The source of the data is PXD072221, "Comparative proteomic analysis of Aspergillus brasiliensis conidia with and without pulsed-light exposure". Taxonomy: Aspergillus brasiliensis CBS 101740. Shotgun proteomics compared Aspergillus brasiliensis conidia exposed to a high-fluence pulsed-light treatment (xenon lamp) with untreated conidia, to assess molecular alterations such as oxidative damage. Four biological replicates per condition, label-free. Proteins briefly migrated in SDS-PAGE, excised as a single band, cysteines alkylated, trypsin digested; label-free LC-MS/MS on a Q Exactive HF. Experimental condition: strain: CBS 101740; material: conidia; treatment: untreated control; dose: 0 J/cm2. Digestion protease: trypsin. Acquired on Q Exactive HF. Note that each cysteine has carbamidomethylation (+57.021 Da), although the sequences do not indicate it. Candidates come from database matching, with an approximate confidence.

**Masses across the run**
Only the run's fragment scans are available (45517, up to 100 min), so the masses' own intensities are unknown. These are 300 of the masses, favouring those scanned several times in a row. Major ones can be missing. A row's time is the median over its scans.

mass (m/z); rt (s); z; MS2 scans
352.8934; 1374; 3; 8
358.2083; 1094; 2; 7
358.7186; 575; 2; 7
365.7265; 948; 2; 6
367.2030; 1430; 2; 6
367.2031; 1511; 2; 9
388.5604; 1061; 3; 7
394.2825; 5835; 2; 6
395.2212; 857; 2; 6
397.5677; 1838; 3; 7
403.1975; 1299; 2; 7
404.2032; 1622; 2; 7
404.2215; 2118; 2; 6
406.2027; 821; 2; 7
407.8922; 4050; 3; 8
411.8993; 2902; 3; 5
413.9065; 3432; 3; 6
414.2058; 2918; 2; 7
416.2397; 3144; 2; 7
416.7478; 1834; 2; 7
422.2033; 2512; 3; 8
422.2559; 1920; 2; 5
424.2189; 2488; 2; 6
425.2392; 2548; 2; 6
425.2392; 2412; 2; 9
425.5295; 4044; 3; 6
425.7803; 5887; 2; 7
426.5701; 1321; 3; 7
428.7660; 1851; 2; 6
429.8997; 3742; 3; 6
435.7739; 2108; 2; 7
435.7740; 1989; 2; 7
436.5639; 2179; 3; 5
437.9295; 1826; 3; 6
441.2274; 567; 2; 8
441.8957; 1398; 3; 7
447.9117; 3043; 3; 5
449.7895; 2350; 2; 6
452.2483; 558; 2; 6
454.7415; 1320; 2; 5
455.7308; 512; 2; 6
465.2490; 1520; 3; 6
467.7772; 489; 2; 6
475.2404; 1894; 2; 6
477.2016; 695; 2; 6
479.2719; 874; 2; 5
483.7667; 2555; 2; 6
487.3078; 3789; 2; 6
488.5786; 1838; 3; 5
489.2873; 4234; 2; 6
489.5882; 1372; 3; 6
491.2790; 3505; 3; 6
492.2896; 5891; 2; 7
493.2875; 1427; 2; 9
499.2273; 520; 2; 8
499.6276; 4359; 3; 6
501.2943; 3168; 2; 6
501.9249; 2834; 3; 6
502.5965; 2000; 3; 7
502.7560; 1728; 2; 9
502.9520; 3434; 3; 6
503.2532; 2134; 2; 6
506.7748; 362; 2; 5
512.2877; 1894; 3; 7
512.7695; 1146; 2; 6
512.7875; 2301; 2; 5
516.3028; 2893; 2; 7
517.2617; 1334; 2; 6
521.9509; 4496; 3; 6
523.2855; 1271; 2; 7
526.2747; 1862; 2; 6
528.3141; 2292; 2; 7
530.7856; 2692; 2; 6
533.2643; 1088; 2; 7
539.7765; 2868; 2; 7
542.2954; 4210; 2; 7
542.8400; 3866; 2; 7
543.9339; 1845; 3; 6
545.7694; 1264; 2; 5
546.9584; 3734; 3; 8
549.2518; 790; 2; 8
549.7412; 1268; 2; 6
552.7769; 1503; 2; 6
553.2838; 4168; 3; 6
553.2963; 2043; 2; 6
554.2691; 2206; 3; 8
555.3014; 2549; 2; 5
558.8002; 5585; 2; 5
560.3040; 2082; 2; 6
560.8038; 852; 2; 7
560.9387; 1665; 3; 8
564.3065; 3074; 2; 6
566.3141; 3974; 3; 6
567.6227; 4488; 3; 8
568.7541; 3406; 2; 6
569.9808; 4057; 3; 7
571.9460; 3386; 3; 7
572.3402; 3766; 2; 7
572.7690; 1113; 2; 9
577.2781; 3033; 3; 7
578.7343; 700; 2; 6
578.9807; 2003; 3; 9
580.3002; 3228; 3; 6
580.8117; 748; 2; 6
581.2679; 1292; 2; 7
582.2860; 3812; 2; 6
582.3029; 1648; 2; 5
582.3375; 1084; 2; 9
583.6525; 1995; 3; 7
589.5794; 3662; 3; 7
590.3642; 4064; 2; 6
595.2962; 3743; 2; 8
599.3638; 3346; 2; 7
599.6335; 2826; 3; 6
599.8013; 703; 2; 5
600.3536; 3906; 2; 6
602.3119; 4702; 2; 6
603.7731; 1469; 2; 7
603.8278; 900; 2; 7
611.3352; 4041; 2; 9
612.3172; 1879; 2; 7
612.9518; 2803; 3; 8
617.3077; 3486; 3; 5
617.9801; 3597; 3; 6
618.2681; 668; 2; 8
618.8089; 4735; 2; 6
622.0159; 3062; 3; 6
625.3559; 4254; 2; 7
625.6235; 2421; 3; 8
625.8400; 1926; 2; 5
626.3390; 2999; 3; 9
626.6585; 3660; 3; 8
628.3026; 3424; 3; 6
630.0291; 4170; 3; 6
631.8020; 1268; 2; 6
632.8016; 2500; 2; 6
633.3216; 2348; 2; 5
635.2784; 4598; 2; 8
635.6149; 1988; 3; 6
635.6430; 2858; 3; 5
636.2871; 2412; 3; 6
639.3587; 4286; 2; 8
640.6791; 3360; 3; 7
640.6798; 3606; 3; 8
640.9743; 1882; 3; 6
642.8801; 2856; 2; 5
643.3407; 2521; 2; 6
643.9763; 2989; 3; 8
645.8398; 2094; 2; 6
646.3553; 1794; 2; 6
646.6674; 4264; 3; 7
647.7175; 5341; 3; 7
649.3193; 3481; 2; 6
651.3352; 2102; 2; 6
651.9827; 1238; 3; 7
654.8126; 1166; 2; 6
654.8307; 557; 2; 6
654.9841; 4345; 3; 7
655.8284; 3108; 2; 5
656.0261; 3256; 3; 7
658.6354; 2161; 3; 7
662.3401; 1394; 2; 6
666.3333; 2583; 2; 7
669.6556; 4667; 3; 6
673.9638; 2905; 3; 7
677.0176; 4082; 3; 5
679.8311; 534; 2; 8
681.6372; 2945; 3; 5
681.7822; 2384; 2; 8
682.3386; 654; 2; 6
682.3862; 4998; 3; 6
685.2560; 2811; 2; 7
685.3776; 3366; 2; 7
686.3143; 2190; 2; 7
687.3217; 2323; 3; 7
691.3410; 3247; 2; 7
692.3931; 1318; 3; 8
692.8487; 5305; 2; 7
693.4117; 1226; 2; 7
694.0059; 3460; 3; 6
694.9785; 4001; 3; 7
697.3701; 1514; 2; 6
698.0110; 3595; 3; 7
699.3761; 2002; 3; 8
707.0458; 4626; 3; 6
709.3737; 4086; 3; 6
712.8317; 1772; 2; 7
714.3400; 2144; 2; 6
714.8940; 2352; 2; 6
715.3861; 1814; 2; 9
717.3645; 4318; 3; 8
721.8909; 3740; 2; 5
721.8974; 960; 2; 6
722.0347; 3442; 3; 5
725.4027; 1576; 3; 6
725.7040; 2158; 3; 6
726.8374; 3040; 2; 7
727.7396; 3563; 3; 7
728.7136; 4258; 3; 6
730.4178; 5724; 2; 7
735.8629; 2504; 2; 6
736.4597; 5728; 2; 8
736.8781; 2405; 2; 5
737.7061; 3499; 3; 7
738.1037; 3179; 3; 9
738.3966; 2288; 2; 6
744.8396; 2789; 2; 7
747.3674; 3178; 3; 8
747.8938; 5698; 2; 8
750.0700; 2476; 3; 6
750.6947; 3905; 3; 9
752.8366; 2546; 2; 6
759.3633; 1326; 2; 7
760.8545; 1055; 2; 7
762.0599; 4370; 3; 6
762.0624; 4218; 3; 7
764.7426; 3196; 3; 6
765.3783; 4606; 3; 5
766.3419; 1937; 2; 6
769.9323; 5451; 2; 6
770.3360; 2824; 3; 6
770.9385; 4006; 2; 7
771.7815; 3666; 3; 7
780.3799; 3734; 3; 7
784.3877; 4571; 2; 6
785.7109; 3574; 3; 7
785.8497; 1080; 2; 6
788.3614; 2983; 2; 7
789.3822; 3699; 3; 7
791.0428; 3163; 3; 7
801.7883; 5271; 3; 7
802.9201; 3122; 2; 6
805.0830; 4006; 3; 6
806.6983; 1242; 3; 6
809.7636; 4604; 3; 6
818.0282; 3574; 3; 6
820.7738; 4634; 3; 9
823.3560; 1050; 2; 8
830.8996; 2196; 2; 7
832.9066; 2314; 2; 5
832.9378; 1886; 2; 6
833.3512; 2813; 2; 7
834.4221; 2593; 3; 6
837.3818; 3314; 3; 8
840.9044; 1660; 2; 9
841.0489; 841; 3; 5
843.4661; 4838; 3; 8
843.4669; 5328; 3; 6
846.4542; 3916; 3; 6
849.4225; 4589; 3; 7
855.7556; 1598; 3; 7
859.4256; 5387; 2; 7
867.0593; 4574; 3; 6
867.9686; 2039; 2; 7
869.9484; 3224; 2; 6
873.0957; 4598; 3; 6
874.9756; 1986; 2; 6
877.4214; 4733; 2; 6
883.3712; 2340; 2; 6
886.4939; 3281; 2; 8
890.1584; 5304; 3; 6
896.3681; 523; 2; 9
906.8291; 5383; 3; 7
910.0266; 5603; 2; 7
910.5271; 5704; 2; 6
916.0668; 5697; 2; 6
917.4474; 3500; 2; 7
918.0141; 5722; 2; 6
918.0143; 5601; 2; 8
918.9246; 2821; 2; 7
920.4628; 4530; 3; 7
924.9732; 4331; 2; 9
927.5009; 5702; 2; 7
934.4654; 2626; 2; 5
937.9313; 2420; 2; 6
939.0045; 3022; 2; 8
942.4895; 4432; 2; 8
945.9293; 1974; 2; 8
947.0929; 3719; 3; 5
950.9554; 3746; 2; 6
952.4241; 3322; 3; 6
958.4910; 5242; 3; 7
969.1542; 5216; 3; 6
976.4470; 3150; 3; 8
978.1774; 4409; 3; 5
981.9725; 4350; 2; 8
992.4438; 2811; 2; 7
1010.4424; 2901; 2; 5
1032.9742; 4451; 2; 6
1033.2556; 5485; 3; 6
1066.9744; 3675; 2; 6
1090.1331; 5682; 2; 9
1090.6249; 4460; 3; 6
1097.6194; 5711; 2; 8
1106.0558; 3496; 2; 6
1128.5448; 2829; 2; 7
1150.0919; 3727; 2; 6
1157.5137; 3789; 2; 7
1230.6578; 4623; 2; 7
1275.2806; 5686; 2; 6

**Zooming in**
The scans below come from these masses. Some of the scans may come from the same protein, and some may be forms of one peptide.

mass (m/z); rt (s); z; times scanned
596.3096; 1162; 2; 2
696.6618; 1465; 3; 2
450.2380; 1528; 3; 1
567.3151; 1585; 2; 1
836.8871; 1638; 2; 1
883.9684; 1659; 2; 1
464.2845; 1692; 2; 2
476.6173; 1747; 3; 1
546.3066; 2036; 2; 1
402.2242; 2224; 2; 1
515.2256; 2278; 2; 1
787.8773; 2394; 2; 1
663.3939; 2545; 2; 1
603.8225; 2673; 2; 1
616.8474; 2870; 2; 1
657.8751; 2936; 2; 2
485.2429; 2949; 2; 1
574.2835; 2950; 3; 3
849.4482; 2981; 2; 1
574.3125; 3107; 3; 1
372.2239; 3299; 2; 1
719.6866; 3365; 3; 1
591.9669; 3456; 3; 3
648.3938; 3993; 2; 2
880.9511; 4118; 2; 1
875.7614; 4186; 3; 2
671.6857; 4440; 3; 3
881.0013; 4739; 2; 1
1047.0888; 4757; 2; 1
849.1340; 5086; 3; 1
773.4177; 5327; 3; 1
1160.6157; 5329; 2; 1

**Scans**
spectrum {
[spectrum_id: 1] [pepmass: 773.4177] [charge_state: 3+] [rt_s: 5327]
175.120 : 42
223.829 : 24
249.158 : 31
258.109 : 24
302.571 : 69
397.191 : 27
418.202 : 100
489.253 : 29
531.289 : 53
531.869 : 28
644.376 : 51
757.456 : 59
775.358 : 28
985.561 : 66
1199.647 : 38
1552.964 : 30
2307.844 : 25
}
Peak annotations: y1 +R at 175.120 | y4 +GAD at 418.202 | y5 +L at 531.289 | y6 +L at 644.376 | y7 +L at 757.456 | y9 +DL at 985.561 | y11 +DV at 1199.647 | b8-H2O at 775.358 | a2 at 249.158 | internal AAD at 258.109
Peptide: IYTDASAALAAADVDLLLLGADR
Match confidence: strong, 90%
Other contenders: none in contention

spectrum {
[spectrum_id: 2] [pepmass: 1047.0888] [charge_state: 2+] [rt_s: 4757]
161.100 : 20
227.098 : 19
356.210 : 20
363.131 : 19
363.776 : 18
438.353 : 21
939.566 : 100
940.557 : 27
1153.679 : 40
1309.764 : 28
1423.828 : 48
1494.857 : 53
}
Peak annotations: y8 at 939.566 | y10 +TI at 1153.679 | y12 +GV at 1309.764 | y13 +N at 1423.828 | y14 +A at 1494.857
Peptide: ANTQALANGVTIPIVLDQVR
Match confidence: strong, 90%
Other contenders: none in contention

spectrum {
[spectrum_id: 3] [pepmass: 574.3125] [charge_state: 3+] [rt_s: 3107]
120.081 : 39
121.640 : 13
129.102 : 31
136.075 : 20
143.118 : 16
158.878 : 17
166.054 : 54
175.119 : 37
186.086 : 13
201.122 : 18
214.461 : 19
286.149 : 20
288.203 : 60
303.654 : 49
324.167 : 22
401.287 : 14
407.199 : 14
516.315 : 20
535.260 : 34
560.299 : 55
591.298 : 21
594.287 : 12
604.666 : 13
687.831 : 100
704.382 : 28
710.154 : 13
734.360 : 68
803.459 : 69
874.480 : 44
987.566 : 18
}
Peak annotations: y5 at 591.298 | y6 +L at 704.382 | y7 +V at 803.459 | y8 +A at 874.480 | y9 +I at 987.566 | b3 +HVS at 324.167 | b5 +PN at 535.260 | b6^2 +A at 303.654 | b7 +Q at 734.360 | y1-H2O at 129.102
Peptide: HVSPNAQIAVLSDLEK
Match confidence: very strong, 99%
Other contenders: none in contention

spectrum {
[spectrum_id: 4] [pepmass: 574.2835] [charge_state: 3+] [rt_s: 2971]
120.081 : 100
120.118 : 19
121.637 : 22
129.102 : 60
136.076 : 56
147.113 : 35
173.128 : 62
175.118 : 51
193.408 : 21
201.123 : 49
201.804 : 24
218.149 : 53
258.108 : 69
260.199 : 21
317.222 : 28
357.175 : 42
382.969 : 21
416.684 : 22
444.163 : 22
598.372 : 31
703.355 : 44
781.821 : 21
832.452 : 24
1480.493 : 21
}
Peak annotations: none made
Peptide: unidentified

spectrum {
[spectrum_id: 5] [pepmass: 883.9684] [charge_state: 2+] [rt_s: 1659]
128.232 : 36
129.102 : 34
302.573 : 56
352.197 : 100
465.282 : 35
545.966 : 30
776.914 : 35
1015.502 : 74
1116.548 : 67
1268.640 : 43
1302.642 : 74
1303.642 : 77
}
Peak annotations: y10 at 1015.502 | y11 +T at 1116.548 | y13 +SV at 1302.642 | y15^2 +HI at 776.914 | b3 +ITH at 352.197 | b4 +I at 465.282 | y1-H2O at 129.102 | y13 13C at 1303.642
Peptide: ITHISVTPVSGEAEAQK
Match confidence: strong, 90%
Other contenders: none in contention

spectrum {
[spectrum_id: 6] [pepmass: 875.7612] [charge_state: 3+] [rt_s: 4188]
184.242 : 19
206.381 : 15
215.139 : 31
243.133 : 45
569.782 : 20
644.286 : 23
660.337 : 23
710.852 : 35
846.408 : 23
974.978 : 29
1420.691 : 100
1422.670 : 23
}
Peak annotations: y6 at 660.337 | y7 +W at 846.408 | y12 at 1420.691 | y12^2 at 710.852 | b2 +IE at 243.133 | a2 at 215.139
Peptide: IETDAFGEIEVPADKYWGAQTQR as its M+1 isotope
Match confidence: weak, 60%
Other contenders: other [weak, 40%]

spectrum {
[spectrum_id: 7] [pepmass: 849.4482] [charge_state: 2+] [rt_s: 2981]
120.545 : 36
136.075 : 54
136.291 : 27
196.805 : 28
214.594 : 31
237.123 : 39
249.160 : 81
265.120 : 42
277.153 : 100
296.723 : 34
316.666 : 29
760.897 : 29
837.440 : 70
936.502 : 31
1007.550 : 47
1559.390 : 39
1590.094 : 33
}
Peak annotations: y8 at 837.440 | y9 +V at 936.502 | y10 +A at 1007.550 | b2 +YL at 277.153 | a2 at 249.160 | imm Y at 136.075
Peptide: YLAQGGTAVGTGLNTFK
Match confidence: strong, 90%
Other contenders: none in contention

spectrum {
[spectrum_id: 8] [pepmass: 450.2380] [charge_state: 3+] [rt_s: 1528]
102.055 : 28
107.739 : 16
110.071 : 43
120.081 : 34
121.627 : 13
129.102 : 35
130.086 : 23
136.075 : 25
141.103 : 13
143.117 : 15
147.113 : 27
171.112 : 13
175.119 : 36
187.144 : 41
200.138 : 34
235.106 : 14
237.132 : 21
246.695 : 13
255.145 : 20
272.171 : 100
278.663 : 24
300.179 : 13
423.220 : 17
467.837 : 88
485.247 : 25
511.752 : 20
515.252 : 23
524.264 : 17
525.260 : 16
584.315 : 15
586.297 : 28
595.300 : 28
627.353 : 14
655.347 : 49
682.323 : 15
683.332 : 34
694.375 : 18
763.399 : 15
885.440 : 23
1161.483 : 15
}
Peak annotations: y1 +R at 175.119 | y2 +P at 272.171 | y4 +NE at 515.252 | y5 +A at 586.297 | y8 +GLE at 885.440 | y9^2 +H at 511.752 | y2-NH3 at 255.145 | a2 at 200.138 | imm E at 102.055 | imm H at 110.071
Peptide: NLVHGLEANEPR
Match confidence: very strong, 99%
Other contenders: none in contention
Probably mixed in: VNRDVAVATFEK/3 at m/z 450.25, with y1 at 147.113 | y3 at 423.220 | b4 at 485.247 | b5 at 584.315 | b6 at 655.347 | y6 at 694.375

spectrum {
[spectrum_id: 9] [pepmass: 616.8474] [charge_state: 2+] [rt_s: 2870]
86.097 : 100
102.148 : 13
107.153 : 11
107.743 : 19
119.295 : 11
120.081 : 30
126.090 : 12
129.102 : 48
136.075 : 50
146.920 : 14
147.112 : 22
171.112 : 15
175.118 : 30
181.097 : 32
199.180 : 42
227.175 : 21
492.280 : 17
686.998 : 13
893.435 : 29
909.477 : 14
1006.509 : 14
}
Peak annotations: y1 +K at 147.112 | y4 +PTF at 492.280 | y8 at 893.435 | y9 +L at 1006.509 | b2 +LI at 227.175 | y1-H2O at 129.102 | a2 at 199.180 | internal LG at 171.112 | imm L/I at 86.097 | imm F at 120.081
Peptide: LILGSEQPTFK
Match confidence: strong, 90%
Other contenders: none in contention

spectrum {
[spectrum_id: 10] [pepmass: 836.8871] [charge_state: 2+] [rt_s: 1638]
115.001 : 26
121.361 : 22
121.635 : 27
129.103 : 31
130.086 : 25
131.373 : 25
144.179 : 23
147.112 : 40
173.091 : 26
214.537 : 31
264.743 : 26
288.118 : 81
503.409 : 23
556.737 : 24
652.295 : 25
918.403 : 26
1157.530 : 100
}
Peak annotations: y1 +K at 147.112 | y9 at 918.403 | y12 +PAA at 1157.530 | b2 +TA at 173.091 | b3 +D at 288.118 | y1-H2O at 129.103 | y1-NH3 at 130.086
Peptide: TADVEPAAAENVDDGAK
Match confidence: strong, 90%
Other contenders: none in contention

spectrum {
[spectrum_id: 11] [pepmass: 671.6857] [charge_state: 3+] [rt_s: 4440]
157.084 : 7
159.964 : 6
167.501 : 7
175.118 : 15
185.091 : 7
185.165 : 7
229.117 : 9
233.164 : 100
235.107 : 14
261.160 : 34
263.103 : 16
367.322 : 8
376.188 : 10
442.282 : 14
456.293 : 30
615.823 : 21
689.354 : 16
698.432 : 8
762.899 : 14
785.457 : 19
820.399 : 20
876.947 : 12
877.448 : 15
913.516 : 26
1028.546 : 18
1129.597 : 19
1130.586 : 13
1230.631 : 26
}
Peak annotations: y1 +R at 175.118 | y4 +PIA at 456.293 | y6 +NK at 698.432 | y7 +S at 785.457 | y8 +Q at 913.516 | y9 +D at 1028.546 | y10 +T at 1129.597 | y11 +T at 1230.631 | y11^2 at 615.823 | y12^2 +F at 689.354 | y13^2 +F at 762.899 | y14^2 +D at 820.399 | y15^2 +I at 876.947 | b2 +FI at 261.160 | a2 at 233.164 | internal ID at 229.117 | internal DF-CO at 235.107 | internal DF at 263.103 | internal IDF at 376.188 | y15^2 13C at 877.448
Peptide: FIIDFFTTDQSNKPIAR
Match confidence: very strong, 99%
Other contenders: none in contention

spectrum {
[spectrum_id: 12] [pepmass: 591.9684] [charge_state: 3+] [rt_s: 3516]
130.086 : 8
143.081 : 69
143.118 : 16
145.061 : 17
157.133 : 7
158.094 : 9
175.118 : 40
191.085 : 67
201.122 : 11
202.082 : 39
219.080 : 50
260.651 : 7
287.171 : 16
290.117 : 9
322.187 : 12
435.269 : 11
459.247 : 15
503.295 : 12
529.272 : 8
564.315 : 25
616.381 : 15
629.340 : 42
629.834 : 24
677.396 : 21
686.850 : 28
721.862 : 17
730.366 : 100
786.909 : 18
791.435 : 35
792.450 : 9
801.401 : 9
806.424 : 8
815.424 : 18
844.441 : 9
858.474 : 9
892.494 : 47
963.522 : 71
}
Peak annotations: y1 +R at 175.118 | y3 +FH at 459.247 | y5 +RD at 730.366 | y10^2 at 629.340 | y11^2 +D at 686.850 | y13^2 +LS at 786.909 | y14^2 +G at 815.424 | b2 +SG at 145.061 | b3 +G at 202.082 | y1-NH3 at 158.094 | y12-NH3^2 at 721.862 | y14-H2O^2 at 806.424
Peptide: SGGLSDATEILRDFHR
Match confidence: strong, 90%
Other contenders: none in contention

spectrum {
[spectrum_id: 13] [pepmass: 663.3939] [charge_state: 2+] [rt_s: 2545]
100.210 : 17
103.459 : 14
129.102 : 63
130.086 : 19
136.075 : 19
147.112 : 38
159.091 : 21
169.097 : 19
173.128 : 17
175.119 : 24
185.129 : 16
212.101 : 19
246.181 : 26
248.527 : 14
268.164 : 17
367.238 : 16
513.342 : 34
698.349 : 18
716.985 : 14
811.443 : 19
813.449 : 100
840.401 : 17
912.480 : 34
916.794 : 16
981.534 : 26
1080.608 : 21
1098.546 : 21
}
Peak annotations: y1 +K at 147.112 | y2 +V at 246.181 | y5 +PAV at 513.342 | b7 at 813.449 | b9 +PA at 981.534 | b10 +V at 1080.608 | y1-H2O at 129.102 | y1-NH3 at 130.086 | y8-NH3 at 811.443 | internal PA at 169.097 | internal PAV at 268.164
Peptide: IRLDVTDPAVVK
Match confidence: strong, 90%
Other contenders: none in contention

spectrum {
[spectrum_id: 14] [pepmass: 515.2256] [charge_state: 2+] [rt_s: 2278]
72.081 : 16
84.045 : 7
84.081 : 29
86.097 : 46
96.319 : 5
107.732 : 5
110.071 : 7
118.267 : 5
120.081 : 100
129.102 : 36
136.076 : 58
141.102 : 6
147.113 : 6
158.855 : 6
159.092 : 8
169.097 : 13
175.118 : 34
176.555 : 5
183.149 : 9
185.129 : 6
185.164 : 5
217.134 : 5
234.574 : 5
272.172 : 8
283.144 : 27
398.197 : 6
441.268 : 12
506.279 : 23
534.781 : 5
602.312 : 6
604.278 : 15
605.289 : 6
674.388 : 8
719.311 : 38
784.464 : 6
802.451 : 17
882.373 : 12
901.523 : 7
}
Peak annotations: y1 +R at 175.118 | y4 +NWE at 604.278 | y5 +D at 719.311 | y6 +Y at 882.373 | a2 at 283.144 | imm E-H2O at 84.045 | imm F at 120.081 | imm Y at 136.076 | imm W at 159.092
Peptide: FYDNWER
Match confidence: strong, 85%
Other contenders: other [very weak, 15%]

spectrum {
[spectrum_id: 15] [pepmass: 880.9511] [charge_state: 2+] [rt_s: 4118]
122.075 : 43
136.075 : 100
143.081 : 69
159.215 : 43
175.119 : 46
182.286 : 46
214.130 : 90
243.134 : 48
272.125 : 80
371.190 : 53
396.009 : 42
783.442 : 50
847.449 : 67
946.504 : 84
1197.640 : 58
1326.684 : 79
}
Peak annotations: y1 +R at 175.119 | y7 at 847.449 | y8 +V at 946.504 | b2 +AA at 143.081 | b3 +E at 272.125 | b4 +V at 371.190 | y7-CH4SO at 783.442
Peptide: AAEVESEVVNQLM(ox)GLR
Match confidence: strong, 90%
Other contenders: none in contention

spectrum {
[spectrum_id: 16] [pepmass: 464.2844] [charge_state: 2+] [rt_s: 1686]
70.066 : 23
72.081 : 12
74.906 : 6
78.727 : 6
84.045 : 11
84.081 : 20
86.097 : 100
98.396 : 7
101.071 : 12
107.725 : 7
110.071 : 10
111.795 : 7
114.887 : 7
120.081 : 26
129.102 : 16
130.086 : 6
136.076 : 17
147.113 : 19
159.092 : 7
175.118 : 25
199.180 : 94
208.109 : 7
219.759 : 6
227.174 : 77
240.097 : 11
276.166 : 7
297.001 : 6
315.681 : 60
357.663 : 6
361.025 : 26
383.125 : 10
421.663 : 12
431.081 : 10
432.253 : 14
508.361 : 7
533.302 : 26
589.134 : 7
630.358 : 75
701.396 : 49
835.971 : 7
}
Peak annotations: y1 +R at 175.118 | y4 +ASV at 432.253 | y5 +T at 533.302 | y6 +P at 630.358 | y6^2 at 315.681 | y7 +A at 701.396 | b2 +LL at 227.174 | a2 at 199.180 | imm P at 70.066 | imm V at 72.081 | imm L/I at 86.097
Peptide: LLAPTASVR
Match confidence: very strong, 99%
Other contenders: none in contention

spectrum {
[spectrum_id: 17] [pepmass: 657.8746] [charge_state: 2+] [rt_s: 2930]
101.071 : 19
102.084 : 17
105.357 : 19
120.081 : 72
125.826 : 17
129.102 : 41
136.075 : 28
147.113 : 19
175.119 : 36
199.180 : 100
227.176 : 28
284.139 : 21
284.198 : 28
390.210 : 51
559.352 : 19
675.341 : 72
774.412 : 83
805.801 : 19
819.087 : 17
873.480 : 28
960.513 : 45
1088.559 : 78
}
Peak annotations: y1 +R at 175.119 | y4 +AGS at 390.210 | y7 +AVD at 675.341 | y8 +V at 774.412 | y9 +V at 873.480 | y10 +S at 960.513 | b2 +LL at 227.176 | b3 +G at 284.198 | a2 at 199.180
Peptide: LLGASVVAVDAGSR
Match confidence: very strong, 99%
Other contenders: none in contention

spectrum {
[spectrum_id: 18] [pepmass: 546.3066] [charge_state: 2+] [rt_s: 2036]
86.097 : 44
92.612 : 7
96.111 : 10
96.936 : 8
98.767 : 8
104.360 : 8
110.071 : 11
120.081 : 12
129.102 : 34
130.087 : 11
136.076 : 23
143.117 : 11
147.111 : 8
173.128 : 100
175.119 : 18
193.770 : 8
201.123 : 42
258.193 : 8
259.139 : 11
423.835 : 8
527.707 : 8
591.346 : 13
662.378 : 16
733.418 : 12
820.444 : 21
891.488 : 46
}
Peak annotations: y1 +R at 175.119 | y5 at 591.346 | y6 +A at 662.378 | y7 +A at 733.418 | y8 +S at 820.444 | y9 +A at 891.488 | b2 +SI at 201.123 | y2-NH3 at 259.139 | a2 at 173.128 | imm L/I at 86.097
Peptide: SIASAATTLTR
Match confidence: very strong, 98%
Other contenders: none in contention

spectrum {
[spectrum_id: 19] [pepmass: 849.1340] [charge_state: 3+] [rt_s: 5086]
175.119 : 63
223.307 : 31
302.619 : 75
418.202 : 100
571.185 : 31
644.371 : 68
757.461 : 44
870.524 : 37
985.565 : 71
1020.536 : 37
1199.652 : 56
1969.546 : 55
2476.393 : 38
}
Compared with scan 1, this peptide measures about 227.15 Da heavier. Shared peaks include scan 1's y1, y4, y6, y7, y9 and y11.
Peak annotations: y1 +R at 175.119 | y4 +GAD at 418.202 | y6 +LL at 644.371 | y7 +L at 757.461 | y8 +L at 870.524 | y9 +D at 985.565 | y11 +DV at 1199.652 | b10 at 1020.536
Peptide: VKIYTDASAALAAADVDLLLLGADR
Match confidence: strong, 90%
Other contenders: none in contention

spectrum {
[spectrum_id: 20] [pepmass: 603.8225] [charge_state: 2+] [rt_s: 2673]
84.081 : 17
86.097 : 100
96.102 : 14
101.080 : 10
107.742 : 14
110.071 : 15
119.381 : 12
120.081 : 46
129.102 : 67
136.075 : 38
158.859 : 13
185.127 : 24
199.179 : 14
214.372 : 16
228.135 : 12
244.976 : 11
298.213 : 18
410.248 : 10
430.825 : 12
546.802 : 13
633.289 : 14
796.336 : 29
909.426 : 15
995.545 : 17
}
Peak annotations: y5 at 633.289 | y6 +Y at 796.336 | y7 +L at 909.426 | b2 +LA at 185.127 | b3 +L at 298.213 | y1-H2O at 129.102 | imm K-NH3 at 84.081 | imm L/I at 86.097 | imm Y at 136.075
Peptide: LALLYEDNQK
Match confidence: strong, 90%
Other contenders: none in contention

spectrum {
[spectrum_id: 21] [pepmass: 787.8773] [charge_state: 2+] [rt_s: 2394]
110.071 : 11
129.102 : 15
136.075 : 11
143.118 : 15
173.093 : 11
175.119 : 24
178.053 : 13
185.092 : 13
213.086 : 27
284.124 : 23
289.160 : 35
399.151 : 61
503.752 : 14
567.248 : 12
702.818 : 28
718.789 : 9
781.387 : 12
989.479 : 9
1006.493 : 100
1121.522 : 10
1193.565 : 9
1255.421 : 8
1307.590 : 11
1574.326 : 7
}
Peak annotations: y1 +R at 175.119 | y2 +N at 289.160 | y4 +YD at 567.248 | y6 +TL at 781.387 | y8 +PQ at 1006.493 | y8^2 at 503.752 | y9 +D at 1121.522 | y11 +DA at 1307.590 | y12^2 +P at 702.818 | y8-NH3 at 989.479 | a2 at 143.118 | internal PD-CO at 185.092 | internal PD at 213.086 | internal APD at 284.124 | internal PDAD at 399.151 | imm Y at 136.075
Peptide: VAPDADPQTLYDNR
Match confidence: very strong, 99%
Other contenders: none in contention

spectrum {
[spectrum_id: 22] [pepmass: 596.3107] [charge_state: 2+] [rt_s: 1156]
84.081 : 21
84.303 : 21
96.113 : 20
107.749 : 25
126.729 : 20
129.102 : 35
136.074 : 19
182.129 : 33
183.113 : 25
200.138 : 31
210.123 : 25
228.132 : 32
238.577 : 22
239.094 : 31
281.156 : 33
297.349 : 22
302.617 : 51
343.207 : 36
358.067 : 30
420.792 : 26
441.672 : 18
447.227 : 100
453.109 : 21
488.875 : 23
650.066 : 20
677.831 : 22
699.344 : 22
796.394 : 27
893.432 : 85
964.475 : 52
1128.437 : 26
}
Peak annotations: y3 +APR at 343.207 | y7 at 699.344 | y8 +P at 796.394 | y9 +P at 893.432 | y9^2 at 447.227 | y10 +A at 964.475 | b2 +QV at 228.132 | b2-H2O at 210.123 | b3-H2O at 281.156 | a2 at 200.138
Peptide: QVAPPSGPDAPR
Match confidence: strong, 90%
Other contenders: none in contention

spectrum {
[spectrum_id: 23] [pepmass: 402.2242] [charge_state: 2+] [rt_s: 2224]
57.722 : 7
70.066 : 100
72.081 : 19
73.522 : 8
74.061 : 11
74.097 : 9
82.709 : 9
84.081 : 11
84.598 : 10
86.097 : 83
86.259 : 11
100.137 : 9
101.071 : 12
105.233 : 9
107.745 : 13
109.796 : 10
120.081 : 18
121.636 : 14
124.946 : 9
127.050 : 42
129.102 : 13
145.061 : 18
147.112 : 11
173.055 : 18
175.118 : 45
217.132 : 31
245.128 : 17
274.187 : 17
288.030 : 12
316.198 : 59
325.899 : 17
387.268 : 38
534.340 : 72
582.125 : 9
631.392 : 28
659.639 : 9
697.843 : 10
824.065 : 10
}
Peak annotations: y1 +R at 175.118 | y2 +V at 274.187 | y3 +I at 387.268 | y4 +F at 534.340 | y5 +P at 631.392 | y5^2 at 316.198 | b2 +GD at 173.055 | a2 at 145.061 | internal PF-CO at 217.132 | internal PF at 245.128 | imm P at 70.066 | imm V at 72.081 | imm L/I at 86.097 | imm F at 120.081
Peptide: GDPFIVR
Match confidence: very strong, 98%
Other contenders: none in contention

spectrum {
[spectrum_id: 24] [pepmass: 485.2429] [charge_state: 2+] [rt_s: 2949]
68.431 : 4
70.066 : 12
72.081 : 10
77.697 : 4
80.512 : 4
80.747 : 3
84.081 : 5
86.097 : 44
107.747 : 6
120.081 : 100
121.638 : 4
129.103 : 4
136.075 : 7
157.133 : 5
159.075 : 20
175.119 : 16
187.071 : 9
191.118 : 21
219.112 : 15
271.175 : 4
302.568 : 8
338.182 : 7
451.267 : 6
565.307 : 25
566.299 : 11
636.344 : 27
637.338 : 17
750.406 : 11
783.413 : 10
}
Peak annotations: y1 +R at 175.119 | y3 +YI at 451.267 | y4 +N at 565.307 | y5 +A at 636.344 | y6 +F at 783.413 | b2 +DA at 187.071 | y2-NH3 at 271.175 | a2 at 159.075 | internal AF-CO at 191.118 | internal AF at 219.112 | imm L/I at 86.097 | imm F at 120.081 | imm Y at 136.075
Peptide: DAFANYIR
Match confidence: very strong, 99%
Other contenders: none in contention

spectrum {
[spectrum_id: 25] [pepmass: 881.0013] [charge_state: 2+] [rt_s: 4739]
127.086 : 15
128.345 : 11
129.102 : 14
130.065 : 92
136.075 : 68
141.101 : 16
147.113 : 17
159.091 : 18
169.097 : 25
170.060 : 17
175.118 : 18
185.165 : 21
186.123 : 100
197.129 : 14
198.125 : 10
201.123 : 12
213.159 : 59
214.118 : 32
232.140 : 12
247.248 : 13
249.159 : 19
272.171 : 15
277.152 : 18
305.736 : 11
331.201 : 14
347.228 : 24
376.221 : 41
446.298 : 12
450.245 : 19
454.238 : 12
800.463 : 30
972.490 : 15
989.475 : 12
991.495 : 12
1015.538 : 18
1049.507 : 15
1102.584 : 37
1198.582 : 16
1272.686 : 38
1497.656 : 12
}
Peak annotations: y1 +K at 147.113 | y3 +VT at 347.228 | y4 +V at 446.298 | y7 +PAW at 800.463 | y10 +SNT at 1102.584 | y12 +GI at 1272.686 | b2 +VL at 213.159 | b3 +Y at 376.221 | y1-H2O at 129.102 | a2 at 185.165 | imm Y at 136.075 | imm W at 159.091
Peptide: VLYLGISNTPAWVVTK
Match confidence: very strong, 99%
Other contenders: none in contention

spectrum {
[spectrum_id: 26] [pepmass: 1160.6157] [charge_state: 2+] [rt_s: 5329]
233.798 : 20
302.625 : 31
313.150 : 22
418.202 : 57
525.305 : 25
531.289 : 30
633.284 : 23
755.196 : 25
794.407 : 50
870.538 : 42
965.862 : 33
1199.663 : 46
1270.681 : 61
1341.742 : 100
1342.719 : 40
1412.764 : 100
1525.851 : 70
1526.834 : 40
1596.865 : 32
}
Peak annotations: y4 at 418.202 | y5 +L at 531.289 | y8 +LLL at 870.538 | y11 +DVD at 1199.663 | y12 +A at 1270.681 | y13 +A at 1341.742 | y14 +A at 1412.764 | y15 +L at 1525.851 | y16 +A at 1596.865 | b6-H2O at 633.284
Peptide: IYTDASAALAAADVDLLLLGADR as its M+2 isotope
Match confidence: strong, 90%
Other contenders: none in contention

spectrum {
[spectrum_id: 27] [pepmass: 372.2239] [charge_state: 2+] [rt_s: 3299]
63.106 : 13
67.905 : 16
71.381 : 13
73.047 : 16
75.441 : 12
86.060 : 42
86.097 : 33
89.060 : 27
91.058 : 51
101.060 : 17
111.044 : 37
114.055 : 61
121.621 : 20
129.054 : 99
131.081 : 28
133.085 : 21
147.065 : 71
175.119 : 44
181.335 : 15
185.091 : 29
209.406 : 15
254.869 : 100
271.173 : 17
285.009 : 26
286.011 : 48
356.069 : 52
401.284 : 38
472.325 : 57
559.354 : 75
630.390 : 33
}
Peak annotations: y1 +R at 175.119 | y3 +LL at 401.284 | y4 +A at 472.325 | y5 +S at 559.354 | y6 +A at 630.390 | b1 +(ac)-A at 114.055 | b2 +A at 185.091 | y2-NH3 at 271.173 | a1 at 86.060 | imm L/I at 86.097
Peptide: (ac)-AASALLR
Match confidence: very strong, 99%
Other contenders: none in contention

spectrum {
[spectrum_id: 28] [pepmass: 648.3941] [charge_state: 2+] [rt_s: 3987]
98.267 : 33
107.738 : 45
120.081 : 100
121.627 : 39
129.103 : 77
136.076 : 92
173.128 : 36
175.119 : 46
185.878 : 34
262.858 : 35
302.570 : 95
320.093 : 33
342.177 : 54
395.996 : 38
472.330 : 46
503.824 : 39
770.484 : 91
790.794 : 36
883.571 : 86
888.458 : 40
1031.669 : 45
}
Peak annotations: y1 +R at 175.119 | y4 +LLA at 472.330 | y7 +GQI at 770.484 | y8 +L at 883.571 | b3 +INN at 342.177
Peptide: INNALGQILLAR
Match confidence: strong, 90%
Other contenders: none in contention

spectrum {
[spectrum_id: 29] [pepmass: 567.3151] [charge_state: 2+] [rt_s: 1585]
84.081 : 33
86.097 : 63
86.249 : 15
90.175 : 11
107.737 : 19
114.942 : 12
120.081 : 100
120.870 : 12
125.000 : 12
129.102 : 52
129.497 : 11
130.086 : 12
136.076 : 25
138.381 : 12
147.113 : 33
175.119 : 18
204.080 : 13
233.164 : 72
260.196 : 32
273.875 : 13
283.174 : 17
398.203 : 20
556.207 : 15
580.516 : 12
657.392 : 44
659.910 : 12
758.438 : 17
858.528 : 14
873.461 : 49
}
Peak annotations: y1 +K at 147.113 | y2 +L at 260.196 | y6 at 657.392 | y7 +T at 758.438 | y8 +D at 873.461 | y1-H2O at 129.102 | y1-NH3 at 130.086 | a2 at 233.164 | internal PGK at 283.174 | internal PGKD at 398.203 | imm K-NH3 at 84.081 | imm L/I at 86.097 | imm F at 120.081
Peptide: FLDTPGKDLK
Match confidence: strong, 90%
Other contenders: none in contention

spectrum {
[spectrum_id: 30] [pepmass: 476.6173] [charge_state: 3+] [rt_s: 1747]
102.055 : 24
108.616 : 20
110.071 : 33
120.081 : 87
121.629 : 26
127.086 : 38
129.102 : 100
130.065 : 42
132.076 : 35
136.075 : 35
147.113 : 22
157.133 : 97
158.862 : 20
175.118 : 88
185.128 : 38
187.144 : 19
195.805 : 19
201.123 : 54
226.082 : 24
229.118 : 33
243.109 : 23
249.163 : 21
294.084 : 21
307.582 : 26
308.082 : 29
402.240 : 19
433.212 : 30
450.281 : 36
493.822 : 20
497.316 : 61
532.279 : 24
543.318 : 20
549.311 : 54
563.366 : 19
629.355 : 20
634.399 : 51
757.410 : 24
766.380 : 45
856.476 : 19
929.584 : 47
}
Peak annotations: y1 +R at 175.118 | y3 +FK at 450.281 | y4 +L at 563.366 | y5 +A at 634.399 | y8 +PVV at 929.584 | a2 at 127.086 | imm E at 102.055 | imm F at 120.081
Peptide: GPSEKPVVALFKR
Match confidence: strong, 90%
Other contenders: none in contention

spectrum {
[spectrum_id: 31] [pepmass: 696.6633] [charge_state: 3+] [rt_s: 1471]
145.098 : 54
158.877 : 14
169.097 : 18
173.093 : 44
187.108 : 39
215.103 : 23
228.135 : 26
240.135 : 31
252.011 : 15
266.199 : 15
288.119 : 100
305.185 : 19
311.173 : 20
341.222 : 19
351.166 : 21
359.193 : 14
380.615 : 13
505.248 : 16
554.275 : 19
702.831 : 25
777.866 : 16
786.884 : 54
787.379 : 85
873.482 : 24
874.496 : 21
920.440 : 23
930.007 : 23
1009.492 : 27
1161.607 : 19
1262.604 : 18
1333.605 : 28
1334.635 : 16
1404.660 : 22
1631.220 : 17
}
Against scan 10, this peptide measures about 415.21 Da heavier. The peaks in common include that scan's b2 and b3. Moved by the same mass: scan 10's y9 to 1333.605 (y13 here).
Peak annotations: y3 +ASK at 305.185 | y9 at 920.440 | y12 +ENV at 1262.604 | y13 +A at 1333.605 | y14 +A at 1404.660 | y14^2 at 702.831 | y16^2 +PA at 786.884 | b2 +TA at 173.093 | b3 +D at 288.119 | y8-H2O at 787.379 | y16-H2O^2 at 777.866 | a2 at 145.098 | internal PA at 169.097 | internal DV-CO at 187.108 | internal DV at 215.103 | internal PAA at 240.135 | internal PAAA at 311.173
Peptide: TADVEPAAAENVDDGAKEASK
Match confidence: strong, 90%
Other contenders: none in contention

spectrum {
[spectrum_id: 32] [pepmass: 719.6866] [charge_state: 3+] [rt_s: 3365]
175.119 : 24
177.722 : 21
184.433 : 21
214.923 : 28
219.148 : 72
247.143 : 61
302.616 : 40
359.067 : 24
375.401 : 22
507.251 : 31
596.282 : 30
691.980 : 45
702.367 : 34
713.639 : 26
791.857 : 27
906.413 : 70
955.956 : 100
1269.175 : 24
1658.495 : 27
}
Peak annotations: y1 +R at 175.119 | y10^2 at 596.282 | y16^2 at 906.413 | y17^2 +V at 955.956 | b2 +FV at 247.143 | a2 at 219.148
Peptide: FVVGTAYLDDETEESIRGR
Match confidence: strong, 90%
Other contenders: none in contention

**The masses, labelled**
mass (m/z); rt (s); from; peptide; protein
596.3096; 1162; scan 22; QVAPPSGPDAPR; DNA damage-binding protein 1 (A0A1L9UP73)
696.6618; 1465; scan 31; TADVEPAAAENVDDGAKEASK; RNA polymerase II degradation factor 1 (A0A1L9UWI9)
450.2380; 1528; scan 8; NLVHGLEANEPR; fumarate hydratase (A0A1L9UEA4)
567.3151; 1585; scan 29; FLDTPGKDLK; Nudix hydrolase domain-containing protein (A0A1L9UY41)
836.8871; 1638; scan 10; TADVEPAAAENVDDGAK; RNA polymerase II degradation factor 1 (A0A1L9UWI9)
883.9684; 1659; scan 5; ITHISVTPVSGEAEAQK; RRM domain-containing protein (A0A1L9UJI4)
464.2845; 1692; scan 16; LLAPTASVR; NADP-dependent oxidoreductase domain-containing protein (A0A1L9V0E0)
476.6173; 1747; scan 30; GPSEKPVVALFKR; Nudix hydrolase domain-containing protein (A0A1L9UY41)
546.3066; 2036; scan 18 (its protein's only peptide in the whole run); SIASAATTLTR; Phytanoyl-CoA dioxygenase family protein (A0A1L9U5C8) (rests on one peptide)
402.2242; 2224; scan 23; GDPFIVR; PH domain-containing protein (A0A1L9UNP8)
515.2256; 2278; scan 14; FYDNWER; Acetyl-CoA hydrolase (A0A1L9UJ45)
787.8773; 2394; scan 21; VAPDADPQTLYDNR; asparagine--tRNA ligase (A0A1L9UV53)
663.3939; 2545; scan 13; IRLDVTDPAVVK; asparagine--tRNA ligase (A0A1L9UV53)
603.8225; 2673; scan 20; LALLYEDNQK; DNA damage-binding protein 1 (A0A1L9UP73)
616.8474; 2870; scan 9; LILGSEQPTFK; DNA damage-binding protein 1 (A0A1L9UP73)
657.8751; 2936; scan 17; LLGASVVAVDAGSR; Tryptophan synthase (A0A1L9UXV4)
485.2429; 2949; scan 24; DAFANYIR; Nudix hydrolase domain-containing protein (A0A1L9UY41)
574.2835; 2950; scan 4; unassigned; -
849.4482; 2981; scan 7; YLAQGGTAVGTGLNTFK; fumarate hydratase (A0A1L9UEA4)
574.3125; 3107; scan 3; HVSPNAQIAVLSDLEK; Nudix hydrolase domain-containing protein (A0A1L9UY41)
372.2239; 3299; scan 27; (ac)-AASALLR; Acetyl-CoA hydrolase (A0A1L9UJ45)
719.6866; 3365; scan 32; FVVGTAYLDDETEESIRGR; DNA damage-binding protein 1 (A0A1L9UP73)
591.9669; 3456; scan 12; SGGLSDATEILRDFHR; PH domain-containing protein (A0A1L9UNP8)
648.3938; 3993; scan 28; INNALGQILLAR; Tryptophan synthase (A0A1L9UXV4)
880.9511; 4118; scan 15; AAEVESEVVNQLM(ox)GLR; PH domain-containing protein (A0A1L9UNP8)
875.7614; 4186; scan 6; IETDAFGEIEVPADKYWGAQTQR as its M+1 isotope (uncertain); fumarate hydratase (A0A1L9UEA4), if the peptide is right
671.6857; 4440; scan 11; FIIDFFTTDQSNKPIAR; Uncharacterized protein (A0A1L9UH97)
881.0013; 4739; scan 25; VLYLGISNTPAWVVTK; NADP-dependent oxidoreductase domain-containing protein (A0A1L9V0E0)
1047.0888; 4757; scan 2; ANTQALANGVTIPIVLDQVR; Tryptophan synthase (A0A1L9UXV4)
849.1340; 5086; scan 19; VKIYTDASAALAAADVDLLLLGADR; Nudix hydrolase domain-containing protein (A0A1L9UY41)
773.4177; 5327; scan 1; IYTDASAALAAADVDLLLLGADR; Nudix hydrolase domain-containing protein (A0A1L9UY41)
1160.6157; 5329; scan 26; IYTDASAALAAADVDLLLLGADR as its M+2 isotope; Nudix hydrolase domain-containing protein (A0A1L9UY41)

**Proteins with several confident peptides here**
- Scans 1, 3, 19, 24, 26, 29 and 30: 6 peptides of Nudix hydrolase domain-containing protein (ASPBRDRAFT_117170, A0A1L9UY41). These scans cover residues 28-40, 290-297, 365-399 and 421-436 of its 534 residues.
- Scans 2, 17 and 28: 3 peptides of Tryptophan synthase (ASPBRDRAFT_117296, A0A1L9UXV4). These scans cover residues 67-86, 408-419 and 471-484 of its 723 residues.
- Scans 7 and 8: 2 peptides of fumarate hydratase (ASPBRDRAFT_129876, A0A1L9UEA4). These scans cover residues 305-321 and 467-478 of its 547 residues. Scan 6 may belong here too.
- Scans 9, 20, 22 and 32: 4 peptides of DNA damage-binding protein 1 (ASPBRDRAFT_122411, A0A1L9UP73). These scans cover residues 154-165, 197-206, 661-671 and 832-850 of its 1140 residues.
- Scans 10 and 31: 2 peptides of RNA polymerase II degradation factor 1 (ASPBRDRAFT_117017, A0A1L9UWI9). These scans cover residues 203-223 of its 907 residues.
- Scans 12, 15 and 23: 3 peptides of PH domain-containing protein (ASPBRDRAFT_53404, A0A1L9UNP8). These scans cover residues 220-235, 244-259 and 312-318 of its 834 residues.
- Scans 13 and 21: 2 peptides of asparagine--tRNA ligase (ASPBRDRAFT_37760, A0A1L9UV53). These scans cover residues 125-136 and 242-255 of its 571 residues.
- Scans 14 and 27: 2 peptides of Acetyl-CoA hydrolase (ASPBRDRAFT_125523, A0A1L9UJ45). These scans cover residues 2-8 and 337-343 of its 525 residues.
- Scans 16 and 25: 2 peptides of NADP-dependent oxidoreductase domain-containing protein (ASPBRDRAFT_36649, A0A1L9V0E0). These scans cover residues 17-25 and 170-185 of its 374 residues.